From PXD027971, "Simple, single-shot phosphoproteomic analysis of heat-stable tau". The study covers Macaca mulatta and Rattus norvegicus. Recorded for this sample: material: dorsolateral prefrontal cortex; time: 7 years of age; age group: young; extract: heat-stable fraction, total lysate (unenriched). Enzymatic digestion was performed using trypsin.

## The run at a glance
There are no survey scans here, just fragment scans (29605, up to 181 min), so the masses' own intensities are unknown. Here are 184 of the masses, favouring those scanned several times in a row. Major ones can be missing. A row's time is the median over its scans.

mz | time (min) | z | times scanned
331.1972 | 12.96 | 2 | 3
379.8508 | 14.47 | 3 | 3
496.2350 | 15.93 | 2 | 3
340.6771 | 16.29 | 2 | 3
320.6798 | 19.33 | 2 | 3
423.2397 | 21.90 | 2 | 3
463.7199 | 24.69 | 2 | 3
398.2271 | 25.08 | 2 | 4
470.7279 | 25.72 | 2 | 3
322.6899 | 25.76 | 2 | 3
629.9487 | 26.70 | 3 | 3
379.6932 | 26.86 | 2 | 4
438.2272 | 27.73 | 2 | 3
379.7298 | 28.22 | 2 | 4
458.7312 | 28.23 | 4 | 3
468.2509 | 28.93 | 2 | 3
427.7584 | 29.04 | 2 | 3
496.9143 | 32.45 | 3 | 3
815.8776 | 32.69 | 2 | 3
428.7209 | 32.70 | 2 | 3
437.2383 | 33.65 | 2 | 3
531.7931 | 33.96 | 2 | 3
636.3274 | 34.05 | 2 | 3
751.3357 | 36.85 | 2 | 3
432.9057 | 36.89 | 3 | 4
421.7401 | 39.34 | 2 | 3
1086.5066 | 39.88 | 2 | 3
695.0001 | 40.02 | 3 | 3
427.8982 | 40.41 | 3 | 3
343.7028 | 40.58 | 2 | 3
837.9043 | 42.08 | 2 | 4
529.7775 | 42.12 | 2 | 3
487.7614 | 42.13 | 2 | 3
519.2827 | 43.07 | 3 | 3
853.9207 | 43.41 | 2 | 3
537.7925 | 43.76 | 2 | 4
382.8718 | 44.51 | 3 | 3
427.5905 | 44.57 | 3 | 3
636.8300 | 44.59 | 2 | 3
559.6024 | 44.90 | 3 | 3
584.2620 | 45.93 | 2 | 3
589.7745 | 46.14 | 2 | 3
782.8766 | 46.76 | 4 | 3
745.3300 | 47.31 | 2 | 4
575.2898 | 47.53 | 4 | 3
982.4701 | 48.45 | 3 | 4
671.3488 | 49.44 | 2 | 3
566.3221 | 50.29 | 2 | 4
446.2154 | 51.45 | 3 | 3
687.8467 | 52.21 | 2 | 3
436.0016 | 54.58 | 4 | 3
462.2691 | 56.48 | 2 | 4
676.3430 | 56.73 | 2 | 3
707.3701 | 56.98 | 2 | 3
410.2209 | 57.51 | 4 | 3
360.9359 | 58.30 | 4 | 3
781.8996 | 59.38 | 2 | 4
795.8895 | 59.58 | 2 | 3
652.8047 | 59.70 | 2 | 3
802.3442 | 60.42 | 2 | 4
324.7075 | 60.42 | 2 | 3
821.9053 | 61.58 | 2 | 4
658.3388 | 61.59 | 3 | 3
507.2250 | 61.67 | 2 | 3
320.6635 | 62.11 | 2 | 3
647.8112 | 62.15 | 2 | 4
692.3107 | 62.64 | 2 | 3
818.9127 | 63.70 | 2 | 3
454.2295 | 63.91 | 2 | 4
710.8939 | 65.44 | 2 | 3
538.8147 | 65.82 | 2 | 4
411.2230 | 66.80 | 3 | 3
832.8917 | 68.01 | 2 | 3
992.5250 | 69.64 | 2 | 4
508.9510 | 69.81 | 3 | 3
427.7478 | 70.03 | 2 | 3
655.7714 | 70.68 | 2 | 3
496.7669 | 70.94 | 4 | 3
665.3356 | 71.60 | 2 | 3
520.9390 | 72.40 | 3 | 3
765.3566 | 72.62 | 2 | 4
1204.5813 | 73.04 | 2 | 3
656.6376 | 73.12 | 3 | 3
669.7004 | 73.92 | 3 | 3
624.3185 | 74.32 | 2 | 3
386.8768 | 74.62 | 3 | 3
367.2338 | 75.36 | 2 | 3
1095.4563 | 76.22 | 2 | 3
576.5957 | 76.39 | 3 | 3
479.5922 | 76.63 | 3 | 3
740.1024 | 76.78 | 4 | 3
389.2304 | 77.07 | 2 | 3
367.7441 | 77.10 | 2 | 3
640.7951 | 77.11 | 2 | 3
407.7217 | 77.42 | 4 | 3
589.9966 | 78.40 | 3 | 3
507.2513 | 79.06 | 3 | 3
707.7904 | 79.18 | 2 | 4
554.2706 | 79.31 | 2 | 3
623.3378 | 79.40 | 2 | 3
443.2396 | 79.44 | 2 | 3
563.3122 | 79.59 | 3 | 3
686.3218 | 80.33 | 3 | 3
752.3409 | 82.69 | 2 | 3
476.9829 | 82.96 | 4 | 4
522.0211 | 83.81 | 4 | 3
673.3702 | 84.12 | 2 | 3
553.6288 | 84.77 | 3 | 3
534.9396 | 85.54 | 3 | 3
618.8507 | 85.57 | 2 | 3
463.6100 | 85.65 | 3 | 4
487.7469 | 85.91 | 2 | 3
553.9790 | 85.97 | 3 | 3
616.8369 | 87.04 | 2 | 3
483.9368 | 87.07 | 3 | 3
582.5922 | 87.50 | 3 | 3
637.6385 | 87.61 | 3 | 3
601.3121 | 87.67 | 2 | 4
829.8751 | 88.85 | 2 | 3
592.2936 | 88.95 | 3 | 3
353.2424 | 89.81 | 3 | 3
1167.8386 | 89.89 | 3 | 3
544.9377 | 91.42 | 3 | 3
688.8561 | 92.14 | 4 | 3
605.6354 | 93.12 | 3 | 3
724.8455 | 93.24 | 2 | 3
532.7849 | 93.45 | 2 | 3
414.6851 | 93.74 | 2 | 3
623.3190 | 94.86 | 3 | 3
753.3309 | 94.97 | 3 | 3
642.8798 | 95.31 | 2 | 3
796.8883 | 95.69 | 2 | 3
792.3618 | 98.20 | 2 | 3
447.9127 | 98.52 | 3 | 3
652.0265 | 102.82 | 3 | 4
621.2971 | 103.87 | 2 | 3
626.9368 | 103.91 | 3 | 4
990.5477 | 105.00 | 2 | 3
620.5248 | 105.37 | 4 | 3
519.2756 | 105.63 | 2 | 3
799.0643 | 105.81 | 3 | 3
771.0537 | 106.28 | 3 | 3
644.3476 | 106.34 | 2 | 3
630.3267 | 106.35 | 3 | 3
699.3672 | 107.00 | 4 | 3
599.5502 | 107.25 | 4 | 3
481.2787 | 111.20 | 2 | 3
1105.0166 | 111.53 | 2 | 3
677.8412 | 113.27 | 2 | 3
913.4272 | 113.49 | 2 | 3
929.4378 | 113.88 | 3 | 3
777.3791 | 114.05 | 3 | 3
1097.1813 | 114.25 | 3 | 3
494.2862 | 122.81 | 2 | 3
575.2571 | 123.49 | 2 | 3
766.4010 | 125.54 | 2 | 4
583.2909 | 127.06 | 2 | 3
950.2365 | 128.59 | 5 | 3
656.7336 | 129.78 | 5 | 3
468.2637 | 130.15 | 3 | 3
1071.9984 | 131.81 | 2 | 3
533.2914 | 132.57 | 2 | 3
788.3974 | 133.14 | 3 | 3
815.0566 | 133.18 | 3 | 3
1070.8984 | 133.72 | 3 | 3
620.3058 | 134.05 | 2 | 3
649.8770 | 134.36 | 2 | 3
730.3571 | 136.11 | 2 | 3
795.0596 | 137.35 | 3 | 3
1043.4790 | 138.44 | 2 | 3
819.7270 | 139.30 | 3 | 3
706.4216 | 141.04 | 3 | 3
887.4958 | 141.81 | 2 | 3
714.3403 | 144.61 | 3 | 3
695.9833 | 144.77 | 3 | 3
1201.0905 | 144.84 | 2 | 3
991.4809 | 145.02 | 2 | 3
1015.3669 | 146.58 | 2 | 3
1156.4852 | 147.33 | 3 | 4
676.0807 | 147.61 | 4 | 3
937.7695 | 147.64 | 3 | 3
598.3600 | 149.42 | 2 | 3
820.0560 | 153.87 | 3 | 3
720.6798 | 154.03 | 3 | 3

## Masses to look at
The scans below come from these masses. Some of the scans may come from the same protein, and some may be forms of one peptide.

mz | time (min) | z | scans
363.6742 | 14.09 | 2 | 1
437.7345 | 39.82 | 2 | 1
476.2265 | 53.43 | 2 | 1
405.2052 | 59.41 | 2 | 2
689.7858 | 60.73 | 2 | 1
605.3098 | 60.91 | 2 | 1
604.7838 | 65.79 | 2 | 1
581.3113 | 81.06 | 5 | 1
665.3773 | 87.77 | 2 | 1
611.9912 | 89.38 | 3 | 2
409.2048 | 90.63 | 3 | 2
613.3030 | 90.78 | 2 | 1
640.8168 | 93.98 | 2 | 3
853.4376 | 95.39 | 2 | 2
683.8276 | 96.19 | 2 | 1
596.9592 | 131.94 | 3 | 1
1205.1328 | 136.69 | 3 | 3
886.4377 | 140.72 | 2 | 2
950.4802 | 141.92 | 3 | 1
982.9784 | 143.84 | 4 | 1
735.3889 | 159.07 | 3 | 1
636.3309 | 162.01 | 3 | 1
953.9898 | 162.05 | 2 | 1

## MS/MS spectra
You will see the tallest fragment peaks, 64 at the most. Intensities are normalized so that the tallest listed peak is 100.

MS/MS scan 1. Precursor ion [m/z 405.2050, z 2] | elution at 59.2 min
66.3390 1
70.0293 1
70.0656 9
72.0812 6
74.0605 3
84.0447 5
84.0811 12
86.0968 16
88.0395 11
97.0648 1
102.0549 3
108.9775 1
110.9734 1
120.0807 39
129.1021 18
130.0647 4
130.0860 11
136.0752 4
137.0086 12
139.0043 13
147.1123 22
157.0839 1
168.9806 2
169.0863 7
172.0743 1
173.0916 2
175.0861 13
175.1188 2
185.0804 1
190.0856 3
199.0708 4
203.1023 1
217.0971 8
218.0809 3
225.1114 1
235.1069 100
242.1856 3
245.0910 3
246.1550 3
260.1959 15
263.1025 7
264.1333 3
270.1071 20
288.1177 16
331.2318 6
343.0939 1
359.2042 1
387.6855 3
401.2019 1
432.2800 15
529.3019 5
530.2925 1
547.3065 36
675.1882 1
Peak labels: y(1) +K = 147.1123; y(2) +L = 260.1959; y(3) +A = 331.2318; y(4) +T = 432.2800; y(5) +D = 547.3065; b(2) +DF = 263.1025; y(1)-H2O = 129.1021; y(1)-NH3 = 130.0860; y(2)-H2O = 242.1856; b(2)-H2O = 245.0910; a(1) = 88.0395; a(2) = 235.1069; int(TA) = 173.0916; int(DTA-H2O) = 270.1071; int(DTA) = 288.1177; int(DTAL) = 401.2019; Imm-T = 74.0605; Imm-K-NH3 = 84.0811; Imm-L/I = 86.0968; Imm-F = 120.0807
Peptide call: DFDTALK
Assignment confidence: good
Protein: Stress-induced-phosphoprotein 1 (STIP1, H9Z4N7)

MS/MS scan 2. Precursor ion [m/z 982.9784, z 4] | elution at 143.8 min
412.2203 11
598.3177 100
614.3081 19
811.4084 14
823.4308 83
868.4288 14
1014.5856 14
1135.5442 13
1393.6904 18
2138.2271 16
Peak labels: y(5) = 598.3177; y(7) +PQ = 823.4308; y(7)++ = 412.2203; b(9) = 811.4084; b(10) +G = 868.4288
Peptide call: GRTGDAGPVGPPGPPGPPGPPGPPSGGFDFS[+79.9663]FLPQPPQEK selected as M+2
Assignment confidence: tentative
Other contenders: GRTGDAGPVGPPGPPGPPGPPGPPS[+79.9663]GGFDFSFLPQPPQEK selected as M+2 (speculative)
Protein: Collagen alpha-1(I) chain preproprotein (COL1A1, F7BJV7), if the peptide is right

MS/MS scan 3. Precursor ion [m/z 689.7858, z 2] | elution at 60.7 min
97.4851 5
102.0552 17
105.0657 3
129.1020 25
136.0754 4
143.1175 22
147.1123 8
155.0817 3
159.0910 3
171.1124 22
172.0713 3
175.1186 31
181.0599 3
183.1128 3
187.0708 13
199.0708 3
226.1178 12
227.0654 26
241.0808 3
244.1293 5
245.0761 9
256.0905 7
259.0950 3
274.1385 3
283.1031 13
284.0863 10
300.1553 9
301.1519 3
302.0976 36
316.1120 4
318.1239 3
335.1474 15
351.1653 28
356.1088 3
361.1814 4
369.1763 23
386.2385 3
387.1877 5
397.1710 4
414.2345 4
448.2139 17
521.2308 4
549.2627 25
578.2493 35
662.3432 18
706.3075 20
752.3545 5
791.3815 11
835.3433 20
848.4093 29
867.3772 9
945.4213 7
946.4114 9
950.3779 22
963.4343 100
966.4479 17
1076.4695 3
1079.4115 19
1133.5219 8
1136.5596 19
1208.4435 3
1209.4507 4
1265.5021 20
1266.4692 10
Peak labels: y(1) +R = 175.1186; y(2) +C[+57.0215] = 335.1474; y(3) +W = 521.2308; y(4) +G = 578.2493; y(5) +Q = 706.3075; y(6) +E = 835.3433; y(7) +D = 950.3779; y(8) +E = 1079.4115; y(9) +E = 1208.4435; y(10) +G = 1265.5021; b(2) +LG = 171.1124; b(3) +E = 300.1553; y(2)-NH3 = 318.1239; a(2) = 143.1175; int(GEE) = 316.1120; Imm-E = 102.0552; Imm-W = 159.0910; y(9) M+1 = 1209.4507
Peptide call: LGEEDEQGWC[+57.0215]R
Assignment confidence: firm
Protein: Protein kinase C and casein kinase substrate in neurons protein 1 (PACSIN1, G7MRS0)
Likely also present: DKGIVDSEGNAFK [z=2] - y(1) = 147.1123; b(2) = 244.1293; b(3) = 301.1519; b(4) = 414.2345; y(7) = 752.3545; y(8) = 867.3772; y(9) = 966.4479; y(11) = 1136.5596

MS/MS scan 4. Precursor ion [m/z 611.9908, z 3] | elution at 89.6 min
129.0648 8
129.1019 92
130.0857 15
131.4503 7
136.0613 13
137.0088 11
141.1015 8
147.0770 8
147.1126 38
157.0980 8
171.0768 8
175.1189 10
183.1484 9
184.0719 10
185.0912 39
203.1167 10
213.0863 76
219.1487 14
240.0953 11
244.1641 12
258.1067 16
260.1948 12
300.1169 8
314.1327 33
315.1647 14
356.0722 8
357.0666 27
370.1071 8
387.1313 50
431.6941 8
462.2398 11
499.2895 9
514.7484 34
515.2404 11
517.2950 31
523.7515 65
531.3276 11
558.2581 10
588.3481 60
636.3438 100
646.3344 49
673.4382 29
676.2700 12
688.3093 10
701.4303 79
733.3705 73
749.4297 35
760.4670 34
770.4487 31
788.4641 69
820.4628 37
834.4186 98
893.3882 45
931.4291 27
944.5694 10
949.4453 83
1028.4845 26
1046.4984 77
Peak labels: y(1) +K = 147.1126; y(2) +I = 260.1948; y(4) +EQ = 517.2950; y(5) +E = 646.3344; y(6) +S = 733.3705; y(7) +T = 834.4186; y(8) +D = 949.4453; y(9) +P = 1046.4984; y(9)++ = 523.7515; b(5) = 531.3276; b(6) +G = 588.3481; b(7) +L = 701.4303; b(8) +S = 788.4641; y(1)-H2O = 129.1019; y(1)-NH3 = 130.0857; y(4)-H2O = 499.2895; y(8)-H2O = 931.4291; y(9)-H2O = 1028.4845; y(9)-H2O++ = 514.7484; y(9)-NH3++ = 515.2404; y(10)-H2O++ = 558.2581; b(8)-H2O = 770.4487; a(7) = 673.4382; a(8) = 760.4670; int(VG) = 157.0980; int(SP) = 185.0912; int(PD) = 213.0863; int(EQ-H2O) = 240.0953; int(EQ) = 258.1067; int(SPD) = 300.1169; int(PDT) = 314.1327; int(GGLS) = 315.1647
Peptide call: KVFVGGLSPDTSEEQIK
Assignment confidence: firm
Protein: Heterogeneous nuclear ribonucleoprotein D-like (HNRNPDL, H9ESS0)

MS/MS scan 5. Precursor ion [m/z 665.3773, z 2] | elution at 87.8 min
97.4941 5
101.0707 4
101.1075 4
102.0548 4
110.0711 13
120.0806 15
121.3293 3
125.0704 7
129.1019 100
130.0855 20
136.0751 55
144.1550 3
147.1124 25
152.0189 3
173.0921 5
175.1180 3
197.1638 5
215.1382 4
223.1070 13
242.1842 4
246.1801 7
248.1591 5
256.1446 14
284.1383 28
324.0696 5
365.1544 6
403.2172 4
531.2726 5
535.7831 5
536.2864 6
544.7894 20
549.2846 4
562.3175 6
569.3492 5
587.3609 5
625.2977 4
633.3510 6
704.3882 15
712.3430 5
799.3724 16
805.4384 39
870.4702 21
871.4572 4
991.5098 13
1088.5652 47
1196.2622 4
Peak labels: y(1) +K = 147.1124; y(5) = 562.3175; y(6) +A = 633.3510; y(7) +A = 704.3882; y(8) +T = 805.4384; y(8)++ = 403.2172; y(9) +W = 991.5098; y(10) +P = 1088.5652; y(10)++ = 544.7894; b(2) +KI = 242.1842; b(10)++ = 535.7831; y(1)-H2O = 129.1019; y(1)-NH3 = 130.0855; y(10)-NH3++ = 536.2864; a(1) = 101.1075; Imm-Q = 101.0707
Peptide call: KIPWTAASSQLK
Assignment confidence: firm
Protein: SRA stem-loop-interacting RNA-binding protein, mitochondrial (SLIRP, G7MYX2)

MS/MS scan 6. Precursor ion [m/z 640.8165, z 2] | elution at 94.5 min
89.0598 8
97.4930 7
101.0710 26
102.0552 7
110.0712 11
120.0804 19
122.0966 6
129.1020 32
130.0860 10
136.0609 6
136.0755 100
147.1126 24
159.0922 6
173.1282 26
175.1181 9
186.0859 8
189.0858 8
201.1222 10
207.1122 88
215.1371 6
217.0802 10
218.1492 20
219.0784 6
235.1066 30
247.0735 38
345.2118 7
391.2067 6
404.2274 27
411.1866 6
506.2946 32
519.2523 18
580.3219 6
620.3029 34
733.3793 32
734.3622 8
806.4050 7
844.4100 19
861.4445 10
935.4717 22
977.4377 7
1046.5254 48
Peak labels: y(1) +K = 147.1126; y(2) +A = 218.1492; y(3) +W = 404.2274; y(4) +D = 519.2523; y(5) +T = 620.3029; y(6) +L = 733.3793; y(7) +Q = 861.4445; y(9) +GQ = 1046.5254; b(2) +AY = 235.1066; y(1)-H2O = 129.1020; y(1)-NH3 = 130.0860; y(2)-NH3 = 201.1222; y(7)-NH3 = 844.4100; a(2) = 207.1122; int(GQ) = 186.0859; int(TD-CO) = 189.0858; int(LT) = 215.1371; int(TD) = 217.0802; Imm-Q = 101.0710; Imm-Y = 136.0755; Imm-W = 159.0922
Peptide call: AYGQQLTDWAK
Assignment confidence: firm
Protein: Protein kinase C and casein kinase substrate in neurons protein 1 (PACSIN1, G7MRS0)

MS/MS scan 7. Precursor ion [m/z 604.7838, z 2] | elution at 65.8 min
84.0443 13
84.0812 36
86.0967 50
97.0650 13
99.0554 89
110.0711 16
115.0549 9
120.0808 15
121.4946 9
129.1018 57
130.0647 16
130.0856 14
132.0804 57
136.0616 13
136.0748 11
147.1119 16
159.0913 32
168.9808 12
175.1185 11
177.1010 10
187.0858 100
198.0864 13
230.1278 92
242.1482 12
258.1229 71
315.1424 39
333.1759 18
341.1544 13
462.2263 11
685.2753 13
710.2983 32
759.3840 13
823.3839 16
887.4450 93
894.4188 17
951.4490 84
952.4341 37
Peak labels: y(1) +K = 147.1119; y(3) +AD = 333.1759; y(4) +E = 462.2263; y(6) +M[+15.9949]T = 710.2983; y(7) +I = 823.3839; y(8) +A = 894.4188; y(9) +G = 951.4490; b(2) +AW = 258.1229; b(3) +G = 315.1424; y(1)-H2O = 129.1018; y(1)-NH3 = 130.0856; y(7)-CH4SO = 759.3840; y(9)-CH4SO = 887.4450; a(2) = 230.1278; int(GAI) = 242.1482; Imm-E-H2O = 84.0443; Imm-K-NH3 = 84.0812; Imm-L/I = 86.0967; Imm-W = 159.0913
Peptide call: AWGAIM[+15.9949]TEADK
Assignment confidence: firm
Protein: Protein kinase C and casein kinase substrate in neurons protein 1 (PACSIN1, G7MRS0)

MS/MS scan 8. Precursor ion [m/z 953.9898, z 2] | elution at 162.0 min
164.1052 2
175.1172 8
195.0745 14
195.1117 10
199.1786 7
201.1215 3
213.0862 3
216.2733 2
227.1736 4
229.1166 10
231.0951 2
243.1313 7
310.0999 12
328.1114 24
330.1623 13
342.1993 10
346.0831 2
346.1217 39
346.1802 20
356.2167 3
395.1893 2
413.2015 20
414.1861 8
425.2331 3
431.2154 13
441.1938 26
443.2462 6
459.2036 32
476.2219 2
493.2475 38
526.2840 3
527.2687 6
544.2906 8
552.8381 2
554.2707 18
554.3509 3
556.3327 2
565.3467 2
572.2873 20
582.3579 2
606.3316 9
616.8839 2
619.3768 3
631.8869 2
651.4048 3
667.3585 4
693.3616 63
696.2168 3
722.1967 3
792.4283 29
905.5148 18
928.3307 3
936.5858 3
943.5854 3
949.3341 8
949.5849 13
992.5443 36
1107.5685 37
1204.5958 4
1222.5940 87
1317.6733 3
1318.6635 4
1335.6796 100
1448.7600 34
Peak labels: y(1) +R = 175.1172; y(3) +GN = 346.1802; y(4) +F = 493.2475; y(5) +L = 606.3316; y(6) +S = 693.3616; y(7) +V = 792.4283; y(8) +L = 905.5148; y(9) +S = 992.5443; y(10) +D = 1107.5685; y(11) +D = 1222.5940; y(12) +L = 1335.6796; y(13) +L = 1448.7600; b(2) +ET = 231.0951; b(3) +D = 346.1217; b(4) +L = 459.2036; b(5) +L = 572.2873; y(4)-NH3 = 476.2219; y(12)-H2O = 1317.6733; y(12)-NH3 = 1318.6635; b(2)-H2O = 213.0862; b(3)-H2O = 328.1114; b(4)-H2O = 441.1938; b(6)-H2O = 667.3585; a(5) = 544.2906; int(LL-CO) = 199.1786; int(SL) = 201.1215; int(LL) = 227.1736; int(DL) = 229.1166; int(TDL) = 330.1623; int(DLL) = 342.1993; int(TDLL) = 443.2462
Peptide call: ETDLLLDDSLVSLFGNR
Assignment confidence: tentative
Other contenders: ETDLLLDDSLVSIFGNR (tentative)
Protein: Peroxiredoxin-5 (PRDX5, A0A1D5QKF7)

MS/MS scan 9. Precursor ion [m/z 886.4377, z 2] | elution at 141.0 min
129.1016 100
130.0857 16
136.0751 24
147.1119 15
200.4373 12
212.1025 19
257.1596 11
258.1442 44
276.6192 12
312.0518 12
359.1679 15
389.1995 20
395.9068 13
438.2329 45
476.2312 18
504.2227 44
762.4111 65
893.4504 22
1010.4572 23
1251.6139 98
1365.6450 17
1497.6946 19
Peak labels: y(1) +K = 147.1119; y(3) +YQ = 438.2329; y(6) +PNL = 762.4111; y(7) +M = 893.4504; y(10) +PFN = 1251.6139; y(11) +N = 1365.6450; b(8) = 1010.4572; b(12) = 1497.6946; y(1)-H2O = 129.1016; y(1)-NH3 = 130.0857; y(2)-H2O = 257.1596; y(2)-NH3 = 258.1442; b(3)-H2O = 389.1995; b(4)-NH3 = 504.2227; int(NP) = 212.1025; int(NPF) = 359.1679; Imm-Y = 136.0751
Peptide call: KFMNPFNMPNLYQK
Assignment confidence: firm
Protein: Stress-induced-phosphoprotein 1 (STIP1, H9Z4N7)

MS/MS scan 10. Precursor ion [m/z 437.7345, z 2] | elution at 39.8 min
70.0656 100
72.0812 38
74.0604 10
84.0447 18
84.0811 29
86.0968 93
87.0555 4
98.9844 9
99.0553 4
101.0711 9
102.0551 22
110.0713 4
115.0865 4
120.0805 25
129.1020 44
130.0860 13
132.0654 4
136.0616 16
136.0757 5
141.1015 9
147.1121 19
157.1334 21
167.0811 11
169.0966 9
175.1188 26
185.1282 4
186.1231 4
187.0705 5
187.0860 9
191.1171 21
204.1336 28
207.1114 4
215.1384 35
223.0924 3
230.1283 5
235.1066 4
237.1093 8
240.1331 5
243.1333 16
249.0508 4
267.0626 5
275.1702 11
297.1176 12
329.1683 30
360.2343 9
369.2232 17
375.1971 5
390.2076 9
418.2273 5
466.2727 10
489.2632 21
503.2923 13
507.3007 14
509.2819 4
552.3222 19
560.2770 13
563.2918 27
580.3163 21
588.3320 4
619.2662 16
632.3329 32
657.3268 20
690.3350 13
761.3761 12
Peak labels: y(1) +R = 175.1188; y(3) +TN = 390.2076; y(4) +L = 503.2923; y(5) +E = 632.3329; y(6) +E = 761.3761; b(2) +LE = 243.1333; a(2) = 215.1384; Imm-T = 74.0604; Imm-E-H2O = 84.0447; Imm-L/I = 86.0968; Imm-N = 87.0555; Imm-E = 102.0551
Peptide call: LEELTNR
Assignment confidence: tentative
Other contenders: LEEEARK (speculative); IEEERAK (speculative)
Protein: Coiled-coil domain containing 6 (CCDC6, A0A1D5RKH8), if the peptide is right

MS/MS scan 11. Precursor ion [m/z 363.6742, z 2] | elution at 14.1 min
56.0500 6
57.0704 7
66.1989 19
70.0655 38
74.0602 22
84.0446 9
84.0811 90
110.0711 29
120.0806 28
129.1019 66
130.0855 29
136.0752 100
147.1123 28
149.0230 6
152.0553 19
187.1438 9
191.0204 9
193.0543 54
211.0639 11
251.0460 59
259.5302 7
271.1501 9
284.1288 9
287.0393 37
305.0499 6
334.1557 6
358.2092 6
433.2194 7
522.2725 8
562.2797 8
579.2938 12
Peak labels: nothing assigned
Peptide call: unidentified

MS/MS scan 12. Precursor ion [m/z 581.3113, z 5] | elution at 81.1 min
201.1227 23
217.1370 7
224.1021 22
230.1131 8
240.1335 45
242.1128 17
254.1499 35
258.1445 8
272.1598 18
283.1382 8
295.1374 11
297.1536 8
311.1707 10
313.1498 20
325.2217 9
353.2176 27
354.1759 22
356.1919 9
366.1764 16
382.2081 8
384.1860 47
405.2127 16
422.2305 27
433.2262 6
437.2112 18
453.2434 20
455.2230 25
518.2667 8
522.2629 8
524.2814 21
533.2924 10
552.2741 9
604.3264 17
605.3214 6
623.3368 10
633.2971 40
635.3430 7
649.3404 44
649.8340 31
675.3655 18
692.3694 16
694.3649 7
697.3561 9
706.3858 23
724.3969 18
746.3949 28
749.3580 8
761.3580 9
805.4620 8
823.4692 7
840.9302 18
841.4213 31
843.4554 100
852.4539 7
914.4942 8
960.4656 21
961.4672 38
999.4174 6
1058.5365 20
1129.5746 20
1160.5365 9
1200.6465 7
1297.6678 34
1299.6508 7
Peak labels: y(4) = 533.2924; y(5) +A = 604.3264; y(6) +A = 675.3655; y(7) +A = 746.3949; y(8) +P = 843.4554; y(8)++ = 422.2305; y(9) +A = 914.4942; y(11) +GS = 1058.5365; y(12) +A = 1129.5746; y(14) +PA = 1297.6678; y(14)++ = 649.3404; y(14)+++ = 433.2262; y(19)++ = 840.9302; b(3) +LAS = 272.1598; b(9) = 724.3969; b(10) +V = 823.4692; y(4)-H2O++ = 258.1445; b(3)-H2O = 254.1499; b(4)-H2O = 353.2176; b(8)-H2O = 635.3430; b(9)-H2O = 706.3858; b(10)-H2O = 805.4620; int(PGS-H2O) = 224.1021; int(SAA) = 230.1131; int(AAP) = 240.1335; int(PGS) = 242.1128; int(PAGG) = 283.1382; int(AAPG) = 297.1536; int(AAPA) = 311.1707; int(APGS) = 313.1498; int(PAGGA) = 354.1759; int(PGSAA) = 384.1860; int(PAGGAV) = 453.2434; int(PAAGSA) = 455.2230
Peptide call: LASVPAGGAVAVSAAPGSAAPAAGSAPAAAEEKK
Assignment confidence: good
Protein: Large ribosomal subunit protein P2 (RPLP2, F7BM66)

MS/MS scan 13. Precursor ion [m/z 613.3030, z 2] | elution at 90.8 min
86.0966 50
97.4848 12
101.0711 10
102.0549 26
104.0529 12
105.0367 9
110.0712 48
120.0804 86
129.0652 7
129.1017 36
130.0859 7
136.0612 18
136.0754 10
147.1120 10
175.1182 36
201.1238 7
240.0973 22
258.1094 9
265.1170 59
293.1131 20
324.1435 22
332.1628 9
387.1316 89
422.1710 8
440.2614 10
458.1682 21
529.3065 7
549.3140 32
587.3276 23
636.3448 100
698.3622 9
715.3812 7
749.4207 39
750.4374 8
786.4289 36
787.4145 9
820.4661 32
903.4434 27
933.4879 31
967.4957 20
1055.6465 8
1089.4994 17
Peak labels: y(1) +K = 147.1120; y(4) +GHV = 440.2614; y(5) +F = 587.3276; y(6) +Q = 715.3812; y(7) +A = 786.4289; y(8) +F = 933.4879; b(2) +EY = 293.1131; y(1)-H2O = 129.1017; y(1)-NH3 = 130.0859; y(6)-NH3 = 698.3622; b(3)-H2O = 422.1710; a(1) = 102.0549; a(2) = 265.1170; Imm-Q = 101.0711; Imm-H = 110.0712; Imm-F = 120.0804; Imm-Y = 136.0754
Peptide call: EYFAQFGHVK
Assignment confidence: firm
Protein: SRA stem-loop-interacting RNA-binding protein, mitochondrial (SLIRP, G7MYX2)

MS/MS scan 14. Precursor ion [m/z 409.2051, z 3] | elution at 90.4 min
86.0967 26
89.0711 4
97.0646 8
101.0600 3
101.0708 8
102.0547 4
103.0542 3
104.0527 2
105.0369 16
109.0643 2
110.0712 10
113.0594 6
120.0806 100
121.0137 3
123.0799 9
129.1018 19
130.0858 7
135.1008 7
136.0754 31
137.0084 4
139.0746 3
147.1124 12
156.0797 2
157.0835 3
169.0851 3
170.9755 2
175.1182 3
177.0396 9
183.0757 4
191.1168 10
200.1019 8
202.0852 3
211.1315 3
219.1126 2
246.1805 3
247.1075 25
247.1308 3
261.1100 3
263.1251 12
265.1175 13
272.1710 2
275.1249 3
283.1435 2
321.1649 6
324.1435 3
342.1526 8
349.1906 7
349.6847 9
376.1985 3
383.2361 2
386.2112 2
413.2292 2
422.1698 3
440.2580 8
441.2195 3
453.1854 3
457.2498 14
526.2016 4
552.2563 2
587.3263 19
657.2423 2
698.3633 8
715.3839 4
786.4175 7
The same neutral mass as scan 13, at another charge and at about the same time. Recurring here: scan 13's y(1), y(4), y(5), y(6) and y(7).
Peak labels: y(1) +K = 147.1124; y(2) +V = 246.1805; y(3) +H = 383.2361; y(4) +G = 440.2580; y(5) +F = 587.3263; y(6) +Q = 715.3839; y(7) +A = 786.4175; y(1)-H2O = 129.1018; y(1)-NH3 = 130.0858; y(6)-NH3 = 698.3633; y(6)-NH3++ = 349.6847; b(3)-H2O = 422.1698; a(1) = 102.0547; a(2) = 265.1175; int(FA-CO) = 191.1168; int(AQ) = 200.1019; int(FA) = 219.1126; int(FGH) = 342.1526; int(FGHV) = 441.2195; Imm-Q = 101.0708; Imm-H = 110.0712; Imm-F = 120.0806; Imm-Y = 136.0754
Peptide call: EYFAQFGHVK
Assignment confidence: firm
Protein: SRA stem-loop-interacting RNA-binding protein, mitochondrial (SLIRP, G7MYX2)

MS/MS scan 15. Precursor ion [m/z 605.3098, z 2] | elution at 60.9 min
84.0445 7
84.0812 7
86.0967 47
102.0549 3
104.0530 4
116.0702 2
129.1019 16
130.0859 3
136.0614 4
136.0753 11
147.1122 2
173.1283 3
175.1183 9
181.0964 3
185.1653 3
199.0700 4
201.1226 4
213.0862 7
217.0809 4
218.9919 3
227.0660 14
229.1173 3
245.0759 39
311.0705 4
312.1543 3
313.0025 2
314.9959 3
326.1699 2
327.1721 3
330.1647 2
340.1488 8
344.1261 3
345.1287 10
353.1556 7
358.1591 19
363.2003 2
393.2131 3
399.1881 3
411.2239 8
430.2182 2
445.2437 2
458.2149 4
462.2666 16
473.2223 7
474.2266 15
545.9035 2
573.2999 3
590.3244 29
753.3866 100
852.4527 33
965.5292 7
Peak labels: y(1) +R = 175.1183; y(4) +STV = 462.2666; y(5) +Q = 590.3244; y(6) +Y = 753.3866; y(7) +V = 852.4527; y(8) +L = 965.5292; b(2) +ED = 245.0759; b(3) +L = 358.1591; y(4)-NH3 = 445.2437; y(5)-NH3 = 573.2999; b(2)-H2O = 227.0660; b(3)-H2O = 340.1488; a(1) = 102.0549; a(2) = 217.0809; a(3) = 330.1647; int(TV-CO) = 173.1283; int(TV) = 201.1226; int(DL) = 229.1173; Imm-E-H2O = 84.0445; Imm-L/I = 86.0967; Imm-Y = 136.0753
Peptide call: EDLVYQSTVR
Assignment confidence: firm
Protein: Immunoglobulin superfamily member 21 (EGK_00301, G7MH62)

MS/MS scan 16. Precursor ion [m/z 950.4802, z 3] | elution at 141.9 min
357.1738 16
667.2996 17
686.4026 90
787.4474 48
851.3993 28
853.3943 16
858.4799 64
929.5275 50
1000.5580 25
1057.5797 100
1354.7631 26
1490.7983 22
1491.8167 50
Peak labels: y(6) = 686.4026; y(7) +T = 787.4474; y(8) +A = 858.4799; y(9) +A = 929.5275; y(10) +A = 1000.5580; y(11) +G = 1057.5797; y(14) +PSL = 1354.7631; b(3) +QEV = 357.1738; b(7) = 853.3943
Peptide call: QEVFVYSPSPSGESPSLGAAATPIIMGR selected as M+1
Assignment confidence: good
Protein: RAP1 GTPase activating protein 2 (RAP1GAP2, A0A5F8ARQ0)

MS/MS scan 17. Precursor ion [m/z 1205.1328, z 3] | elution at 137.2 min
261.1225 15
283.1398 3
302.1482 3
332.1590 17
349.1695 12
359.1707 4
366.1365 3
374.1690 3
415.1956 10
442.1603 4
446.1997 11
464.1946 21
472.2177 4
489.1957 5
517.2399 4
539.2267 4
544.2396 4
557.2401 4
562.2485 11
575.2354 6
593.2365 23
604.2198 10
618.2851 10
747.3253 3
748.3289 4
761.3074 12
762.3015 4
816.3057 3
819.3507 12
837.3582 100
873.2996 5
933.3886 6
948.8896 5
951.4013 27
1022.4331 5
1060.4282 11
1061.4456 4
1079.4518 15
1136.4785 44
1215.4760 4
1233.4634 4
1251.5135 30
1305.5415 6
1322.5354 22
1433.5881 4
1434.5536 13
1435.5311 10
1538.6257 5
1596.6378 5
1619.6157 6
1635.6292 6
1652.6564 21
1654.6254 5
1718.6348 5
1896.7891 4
Peak labels: y(3) +DSK = 349.1695; y(4) +D = 464.1946; y(5) +E = 593.2365; y(7) +PF = 837.3582; y(8) +N = 951.4013; y(9) +A = 1022.4331; y(10) +G = 1079.4518; y(11) +G = 1136.4785; y(12) +N[+0.9840] = 1251.5135; y(13) +A = 1322.5354; b(3) +GQP = 283.1398; b(4) +Y = 446.1997; b(5) +A = 517.2399; b(6) +T = 618.2851; b(7) +E = 747.3253; y(5)-H2O = 575.2354; y(7)-H2O = 819.3507; y(8)-H2O = 933.3886; y(10)-H2O = 1061.4456; y(14)-H2O = 1433.5881; y(14)-NH3 = 1434.5536; b(11)-NH3 = 1233.4634; b(15)-H2O = 1619.6157; int(PY) = 261.1225; int(PFG) = 302.1482; int(PYA) = 332.1590; int(NPF) = 359.1707; int(PFE) = 374.1690; int(PFED) = 489.1957; int(PYATE) = 562.2485; int(PFEDD) = 604.2198; int(PYATEW) = 748.3289
Peptide call: GQPYATEWSDDESGNPFGGS[+79.9663]EAN[+0.9840]GGANPFEDDSK
Assignment confidence: good
Protein: Protein kinase C and casein kinase substrate in neurons protein 1 (PACSIN1, G7MRS0)

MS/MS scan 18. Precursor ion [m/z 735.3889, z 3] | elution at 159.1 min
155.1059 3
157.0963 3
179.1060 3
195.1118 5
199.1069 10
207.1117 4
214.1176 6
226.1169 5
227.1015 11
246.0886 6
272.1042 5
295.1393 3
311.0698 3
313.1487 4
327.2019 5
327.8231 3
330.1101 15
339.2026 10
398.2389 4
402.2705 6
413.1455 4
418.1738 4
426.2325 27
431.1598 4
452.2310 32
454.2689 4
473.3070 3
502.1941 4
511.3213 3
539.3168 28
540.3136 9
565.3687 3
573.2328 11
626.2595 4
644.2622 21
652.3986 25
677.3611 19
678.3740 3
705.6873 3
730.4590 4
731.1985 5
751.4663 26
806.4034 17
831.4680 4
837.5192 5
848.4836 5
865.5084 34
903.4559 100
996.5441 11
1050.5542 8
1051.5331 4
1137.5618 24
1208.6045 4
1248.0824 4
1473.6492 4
Peak labels: y(4) = 402.2705; y(5) +A = 473.3070; y(7) +CT = 677.3611; y(8) +E = 806.4034; y(9) +P = 903.4559; y(9)++ = 452.2310; y(11) +SF = 1137.5618; b(3) +SPQ = 313.1487; b(4) +L = 426.2325; b(5) +I = 539.3168; b(6) +L = 652.3986; b(7) +V = 751.4663; b(8) +N = 865.5084; b(9) +M = 996.5441; b(3)-H2O = 295.1393; b(8)-NH3 = 848.4836; b(10)-NH3 = 1050.5542; a(2) = 157.0963; a(4) = 398.2389; a(5) = 511.3213; a(8) = 837.5192; int(PE-CO) = 199.1069; int(VN) = 214.1176; int(PQ) = 226.1169; int(PE) = 227.1015; int(NM) = 246.0886; int(LVN) = 327.2019; int(PEC) = 330.1101; int(PQL) = 339.2026; int(PECT) = 431.1598; int(PECTA) = 502.1941; int(PQLIL) = 565.3687; int(PECTAA) = 573.2328
Peptide call: SPQLILVNMASFPECTAAAIK
Assignment confidence: firm
Protein: Ribosome-recycling factor, mitochondrial (MRRF, F6S9C1)

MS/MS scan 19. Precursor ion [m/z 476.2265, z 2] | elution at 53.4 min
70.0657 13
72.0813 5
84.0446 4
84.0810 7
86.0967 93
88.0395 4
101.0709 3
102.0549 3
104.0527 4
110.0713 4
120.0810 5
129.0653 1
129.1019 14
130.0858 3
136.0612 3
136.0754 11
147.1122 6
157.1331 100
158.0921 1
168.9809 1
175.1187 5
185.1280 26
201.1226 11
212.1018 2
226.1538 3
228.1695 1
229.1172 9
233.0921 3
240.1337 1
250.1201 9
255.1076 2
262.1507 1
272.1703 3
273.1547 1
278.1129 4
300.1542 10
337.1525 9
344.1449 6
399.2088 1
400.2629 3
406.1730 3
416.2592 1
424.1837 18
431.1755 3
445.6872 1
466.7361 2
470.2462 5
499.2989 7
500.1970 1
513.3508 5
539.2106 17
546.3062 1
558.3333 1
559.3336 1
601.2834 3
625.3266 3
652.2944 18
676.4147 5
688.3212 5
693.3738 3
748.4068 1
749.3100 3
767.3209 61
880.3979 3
Peak labels: y(1) +K = 147.1122; y(2) +C = 250.1201; y(3) +S = 337.1525; y(4) +S = 424.1837; y(5) +D = 539.2106; y(6) +L = 652.2944; y(7) +D = 767.3209; y(8) +L = 880.3979; b(2) +AL = 185.1280; b(3) +D = 300.1542; y(1)-H2O = 129.1019; y(1)-NH3 = 130.0858; y(2)-NH3 = 233.0921; y(4)-H2O = 406.1730; y(7)-H2O = 749.3100; a(2) = 157.1331; int(LD-CO) = 201.1226; int(LD) = 229.1172; int(DLD) = 344.1449; int(DLDS) = 431.1755; Imm-K-NH3 = 84.0810; Imm-L/I = 86.0967; Imm-D = 88.0395
Peptide call: ALDLDSSCK
Assignment confidence: firm
Protein: Stress-induced-phosphoprotein 1 (STIP1, H9Z4N7)

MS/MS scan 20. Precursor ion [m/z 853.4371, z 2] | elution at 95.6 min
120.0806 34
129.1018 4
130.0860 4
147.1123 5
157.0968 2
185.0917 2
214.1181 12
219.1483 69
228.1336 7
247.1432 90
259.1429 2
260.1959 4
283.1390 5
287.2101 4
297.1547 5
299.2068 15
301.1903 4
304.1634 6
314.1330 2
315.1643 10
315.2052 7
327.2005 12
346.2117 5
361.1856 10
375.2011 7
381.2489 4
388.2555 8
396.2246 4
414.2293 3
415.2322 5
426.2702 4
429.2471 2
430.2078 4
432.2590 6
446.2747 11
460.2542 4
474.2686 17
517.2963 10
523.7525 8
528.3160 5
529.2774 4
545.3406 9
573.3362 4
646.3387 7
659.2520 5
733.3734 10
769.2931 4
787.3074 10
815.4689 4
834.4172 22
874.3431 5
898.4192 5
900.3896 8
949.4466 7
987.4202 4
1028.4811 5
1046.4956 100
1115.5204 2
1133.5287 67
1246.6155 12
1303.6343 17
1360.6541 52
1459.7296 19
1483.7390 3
Relative to scan 4, the neutral mass is about 128.09 Da lighter. Shared peaks include scan 4's y(2), y(4), y(5), y(6), y(7), y(8), y(9) and y(9)++. Shifted by that mass: that scan's b(6) to 460.2542 (b(5) here), b(7) to 573.3362 (b(6) here).
Peak labels: y(1) +K = 147.1123; y(2) +I = 260.1959; y(3) +Q = 388.2555; y(4) +E = 517.2963; y(5) +E = 646.3387; y(6) +S = 733.3734; y(7) +T = 834.4172; y(8) +D = 949.4466; y(9) +P = 1046.4956; y(9)++ = 523.7525; y(10) +S = 1133.5287; y(11) +L = 1246.6155; y(12) +G = 1303.6343; y(13) +G = 1360.6541; y(14) +V = 1459.7296; b(2) +VF = 247.1432; b(3) +V = 346.2117; b(5) +GG = 460.2542; b(6) +L = 573.3362; y(1)-H2O = 129.1018; y(1)-NH3 = 130.0860; y(9)-H2O = 1028.4811; y(10)-H2O = 1115.5204; a(2) = 219.1483; a(5) = 432.2590; a(6) = 545.3406; int(VG) = 157.0968; int(SP) = 185.0917; int(VGG) = 214.1181; int(GGL) = 228.1336; int(FVG) = 304.1634; int(PDT) = 314.1330; int(GGLS) = 315.1643; int(VGGL) = 327.2005; int(FVGG) = 361.1856; int(PDTSEE) = 659.2520; Imm-F = 120.0806
Peptide call: VFVGGLSPDTSEEQIK
Assignment confidence: firm
Protein: Heterogeneous nuclear ribonucleoprotein D-like (HNRNPDL, H9ESS0)

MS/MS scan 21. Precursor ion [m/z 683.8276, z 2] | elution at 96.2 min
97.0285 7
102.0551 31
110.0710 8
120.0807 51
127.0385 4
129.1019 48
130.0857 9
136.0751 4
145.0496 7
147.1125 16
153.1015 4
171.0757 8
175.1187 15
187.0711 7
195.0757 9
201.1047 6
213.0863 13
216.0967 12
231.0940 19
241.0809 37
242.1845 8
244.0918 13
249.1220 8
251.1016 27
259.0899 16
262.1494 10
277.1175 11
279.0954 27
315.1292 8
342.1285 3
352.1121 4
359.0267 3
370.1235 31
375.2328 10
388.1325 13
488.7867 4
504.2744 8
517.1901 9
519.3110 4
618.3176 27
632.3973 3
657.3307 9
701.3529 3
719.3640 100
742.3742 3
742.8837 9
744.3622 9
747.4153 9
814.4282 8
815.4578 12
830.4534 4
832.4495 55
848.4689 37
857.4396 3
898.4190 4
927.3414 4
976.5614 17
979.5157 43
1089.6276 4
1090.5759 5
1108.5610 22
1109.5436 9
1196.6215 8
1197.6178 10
Peak labels: y(1) +R = 175.1187; y(2) +S = 262.1494; y(3) +L = 375.2328; y(4) +E = 504.2744; y(5) +N = 618.3176; y(6) +T = 719.3640; y(7) +L = 832.4495; y(8) +F = 979.5157; y(9) +E = 1108.5610; b(2) +EE = 259.0899; b(3) +E = 388.1325; y(6)-H2O = 701.3529; b(2)-H2O = 241.0809; b(3)-H2O = 370.1235; b(4)-H2O = 517.1901; a(1) = 102.0551; a(2) = 231.0940; int(TN) = 216.0967; int(NE) = 244.0918; int(EF-CO) = 249.1220; int(EF) = 277.1175; Imm-F = 120.0807
Peptide call: EEEFLTNELSR
Assignment confidence: firm
Protein: Coiled-coil domain containing 6 (CCDC6, A0A1D5RKH8)

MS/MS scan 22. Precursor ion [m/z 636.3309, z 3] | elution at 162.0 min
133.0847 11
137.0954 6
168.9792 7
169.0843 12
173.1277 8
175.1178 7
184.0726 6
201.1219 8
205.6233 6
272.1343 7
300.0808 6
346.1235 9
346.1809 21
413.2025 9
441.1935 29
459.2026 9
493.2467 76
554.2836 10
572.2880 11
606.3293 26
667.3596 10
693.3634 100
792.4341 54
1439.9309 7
Peak labels: y(1) +R = 175.1178; y(3) +GN = 346.1809; y(4) +F = 493.2467; y(5) +L = 606.3293; y(6) +S = 693.3634; y(7) +V = 792.4341; y(10)++ +DSL = 554.2836; b(3) +ETD = 346.1235; b(4) +L = 459.2026; b(5) +L = 572.2880; y(2)-NH3 = 272.1343; b(4)-H2O = 441.1935; b(6)-H2O = 667.3596; int(SL-CO) = 173.1277; int(SL) = 201.1219
Peptide call: ETDLLLDDSLVSLFGNR
Assignment confidence: tentative
Other contenders: ETDLLLDDSLVSIFGNR (tentative)
Protein: Peroxiredoxin-5 (PRDX5, A0A1D5QKF7)

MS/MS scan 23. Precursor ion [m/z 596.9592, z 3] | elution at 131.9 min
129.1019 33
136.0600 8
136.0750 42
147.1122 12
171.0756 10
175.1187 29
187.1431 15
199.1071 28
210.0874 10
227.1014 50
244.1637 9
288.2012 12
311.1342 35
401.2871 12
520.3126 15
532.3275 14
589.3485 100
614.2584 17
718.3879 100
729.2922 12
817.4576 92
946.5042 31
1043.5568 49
Peak labels: y(1) +R = 175.1187; y(2) +I = 288.2012; y(3) +L = 401.2871; y(4) +M = 532.3275; y(5) +G = 589.3485; y(6) +E = 718.3879; y(7) +V = 817.4576; y(8) +E = 946.5042; y(9) +P = 1043.5568; b(6)-H2O = 614.2584; b(7)-NH3 = 729.2922; int(PE-CO) = 199.1071; int(PE) = 227.1014
Peptide call: ESGMNLNPEVEGMLIR
Assignment confidence: firm
Protein: Ribosome-recycling factor, mitochondrial (MRRF, F6S9C1)

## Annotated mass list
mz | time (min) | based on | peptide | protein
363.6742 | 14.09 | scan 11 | unknown | -
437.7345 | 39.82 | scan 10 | LEELTNR (only a guess) | CCDC6, if the peptide is right
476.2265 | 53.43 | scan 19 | ALDLDSSCK | STIP1
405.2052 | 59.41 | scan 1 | DFDTALK | STIP1
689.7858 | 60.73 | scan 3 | LGEEDEQGWC[+57.0215]R | PACSIN1
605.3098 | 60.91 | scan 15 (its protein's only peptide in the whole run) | EDLVYQSTVR | Immunoglobulin superfamily member 21 (G7MH62) (rests on one peptide)
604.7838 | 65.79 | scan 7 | AWGAIM[+15.9949]TEADK | PACSIN1
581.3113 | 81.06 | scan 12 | LASVPAGGAVAVSAAPGSAAPAAGSAPAAAEEKK | RPLP2
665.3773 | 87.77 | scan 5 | KIPWTAASSQLK | SLIRP
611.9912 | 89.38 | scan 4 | KVFVGGLSPDTSEEQIK | HNRNPDL
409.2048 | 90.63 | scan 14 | EYFAQFGHVK | SLIRP
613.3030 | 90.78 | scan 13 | EYFAQFGHVK | SLIRP
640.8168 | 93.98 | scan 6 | AYGQQLTDWAK | PACSIN1
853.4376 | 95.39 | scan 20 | VFVGGLSPDTSEEQIK | HNRNPDL
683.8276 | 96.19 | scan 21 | EEEFLTNELSR | CCDC6
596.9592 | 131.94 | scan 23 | ESGMNLNPEVEGMLIR | MRRF
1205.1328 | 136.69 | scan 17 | GQPYATEWSDDESGNPFGGS[+79.9663]EAN[+0.9840]GGANPFEDDSK | PACSIN1
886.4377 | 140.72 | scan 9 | KFMNPFNMPNLYQK | STIP1
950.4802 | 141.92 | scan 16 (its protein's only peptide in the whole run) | QEVFVYSPSPSGESPSLGAAATPIIMGR selected as M+1 | RAP1GAP2 (rests on one peptide)
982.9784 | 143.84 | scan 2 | GRTGDAGPVGPPGPPGPPGPPGPPSGGFDFS[+79.9663]FLPQPPQEK selected as M+2 (only a guess) | COL1A1, if the peptide is right
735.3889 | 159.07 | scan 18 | SPQLILVNMASFPECTAAAIK | MRRF
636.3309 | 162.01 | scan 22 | ETDLLLDDSLVSLFGNR (I or L uncertain) | PRDX5
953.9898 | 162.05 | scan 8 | ETDLLLDDSLVSLFGNR (I or L uncertain) | PRDX5

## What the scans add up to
- Scans 1, 9 and 19: 3 peptides of Stress-induced-phosphoprotein 1 (STIP1, H9Z4N7). These scans cover residues 123-136, 240-246 and 454-462 of its 543 residues.
- Scans 3, 6, 7 and 17: 4 peptides of Protein kinase C and casein kinase substrate in neurons protein 1 (PACSIN1, G7MRS0). These scans cover residues 55-65, 83-93, 353-386 and 415-425 of its 444 residues.
- Scans 4 and 20: 2 peptides of Heterogeneous nuclear ribonucleoprotein D-like (HNRNPDL, H9ESS0). These scans cover residues 234-250 of its 420 residues.
- Scans 5, 13 and 14: 2 peptides of SRA stem-loop-interacting RNA-binding protein, mitochondrial (SLIRP, G7MYX2). These scans cover residues 25-46 of its 109 residues.
- Scans 18 and 23: 2 peptides of Ribosome-recycling factor, mitochondrial (MRRF, F6S9C1). These scans cover residues 214-234 and 238-253 of its 336 residues.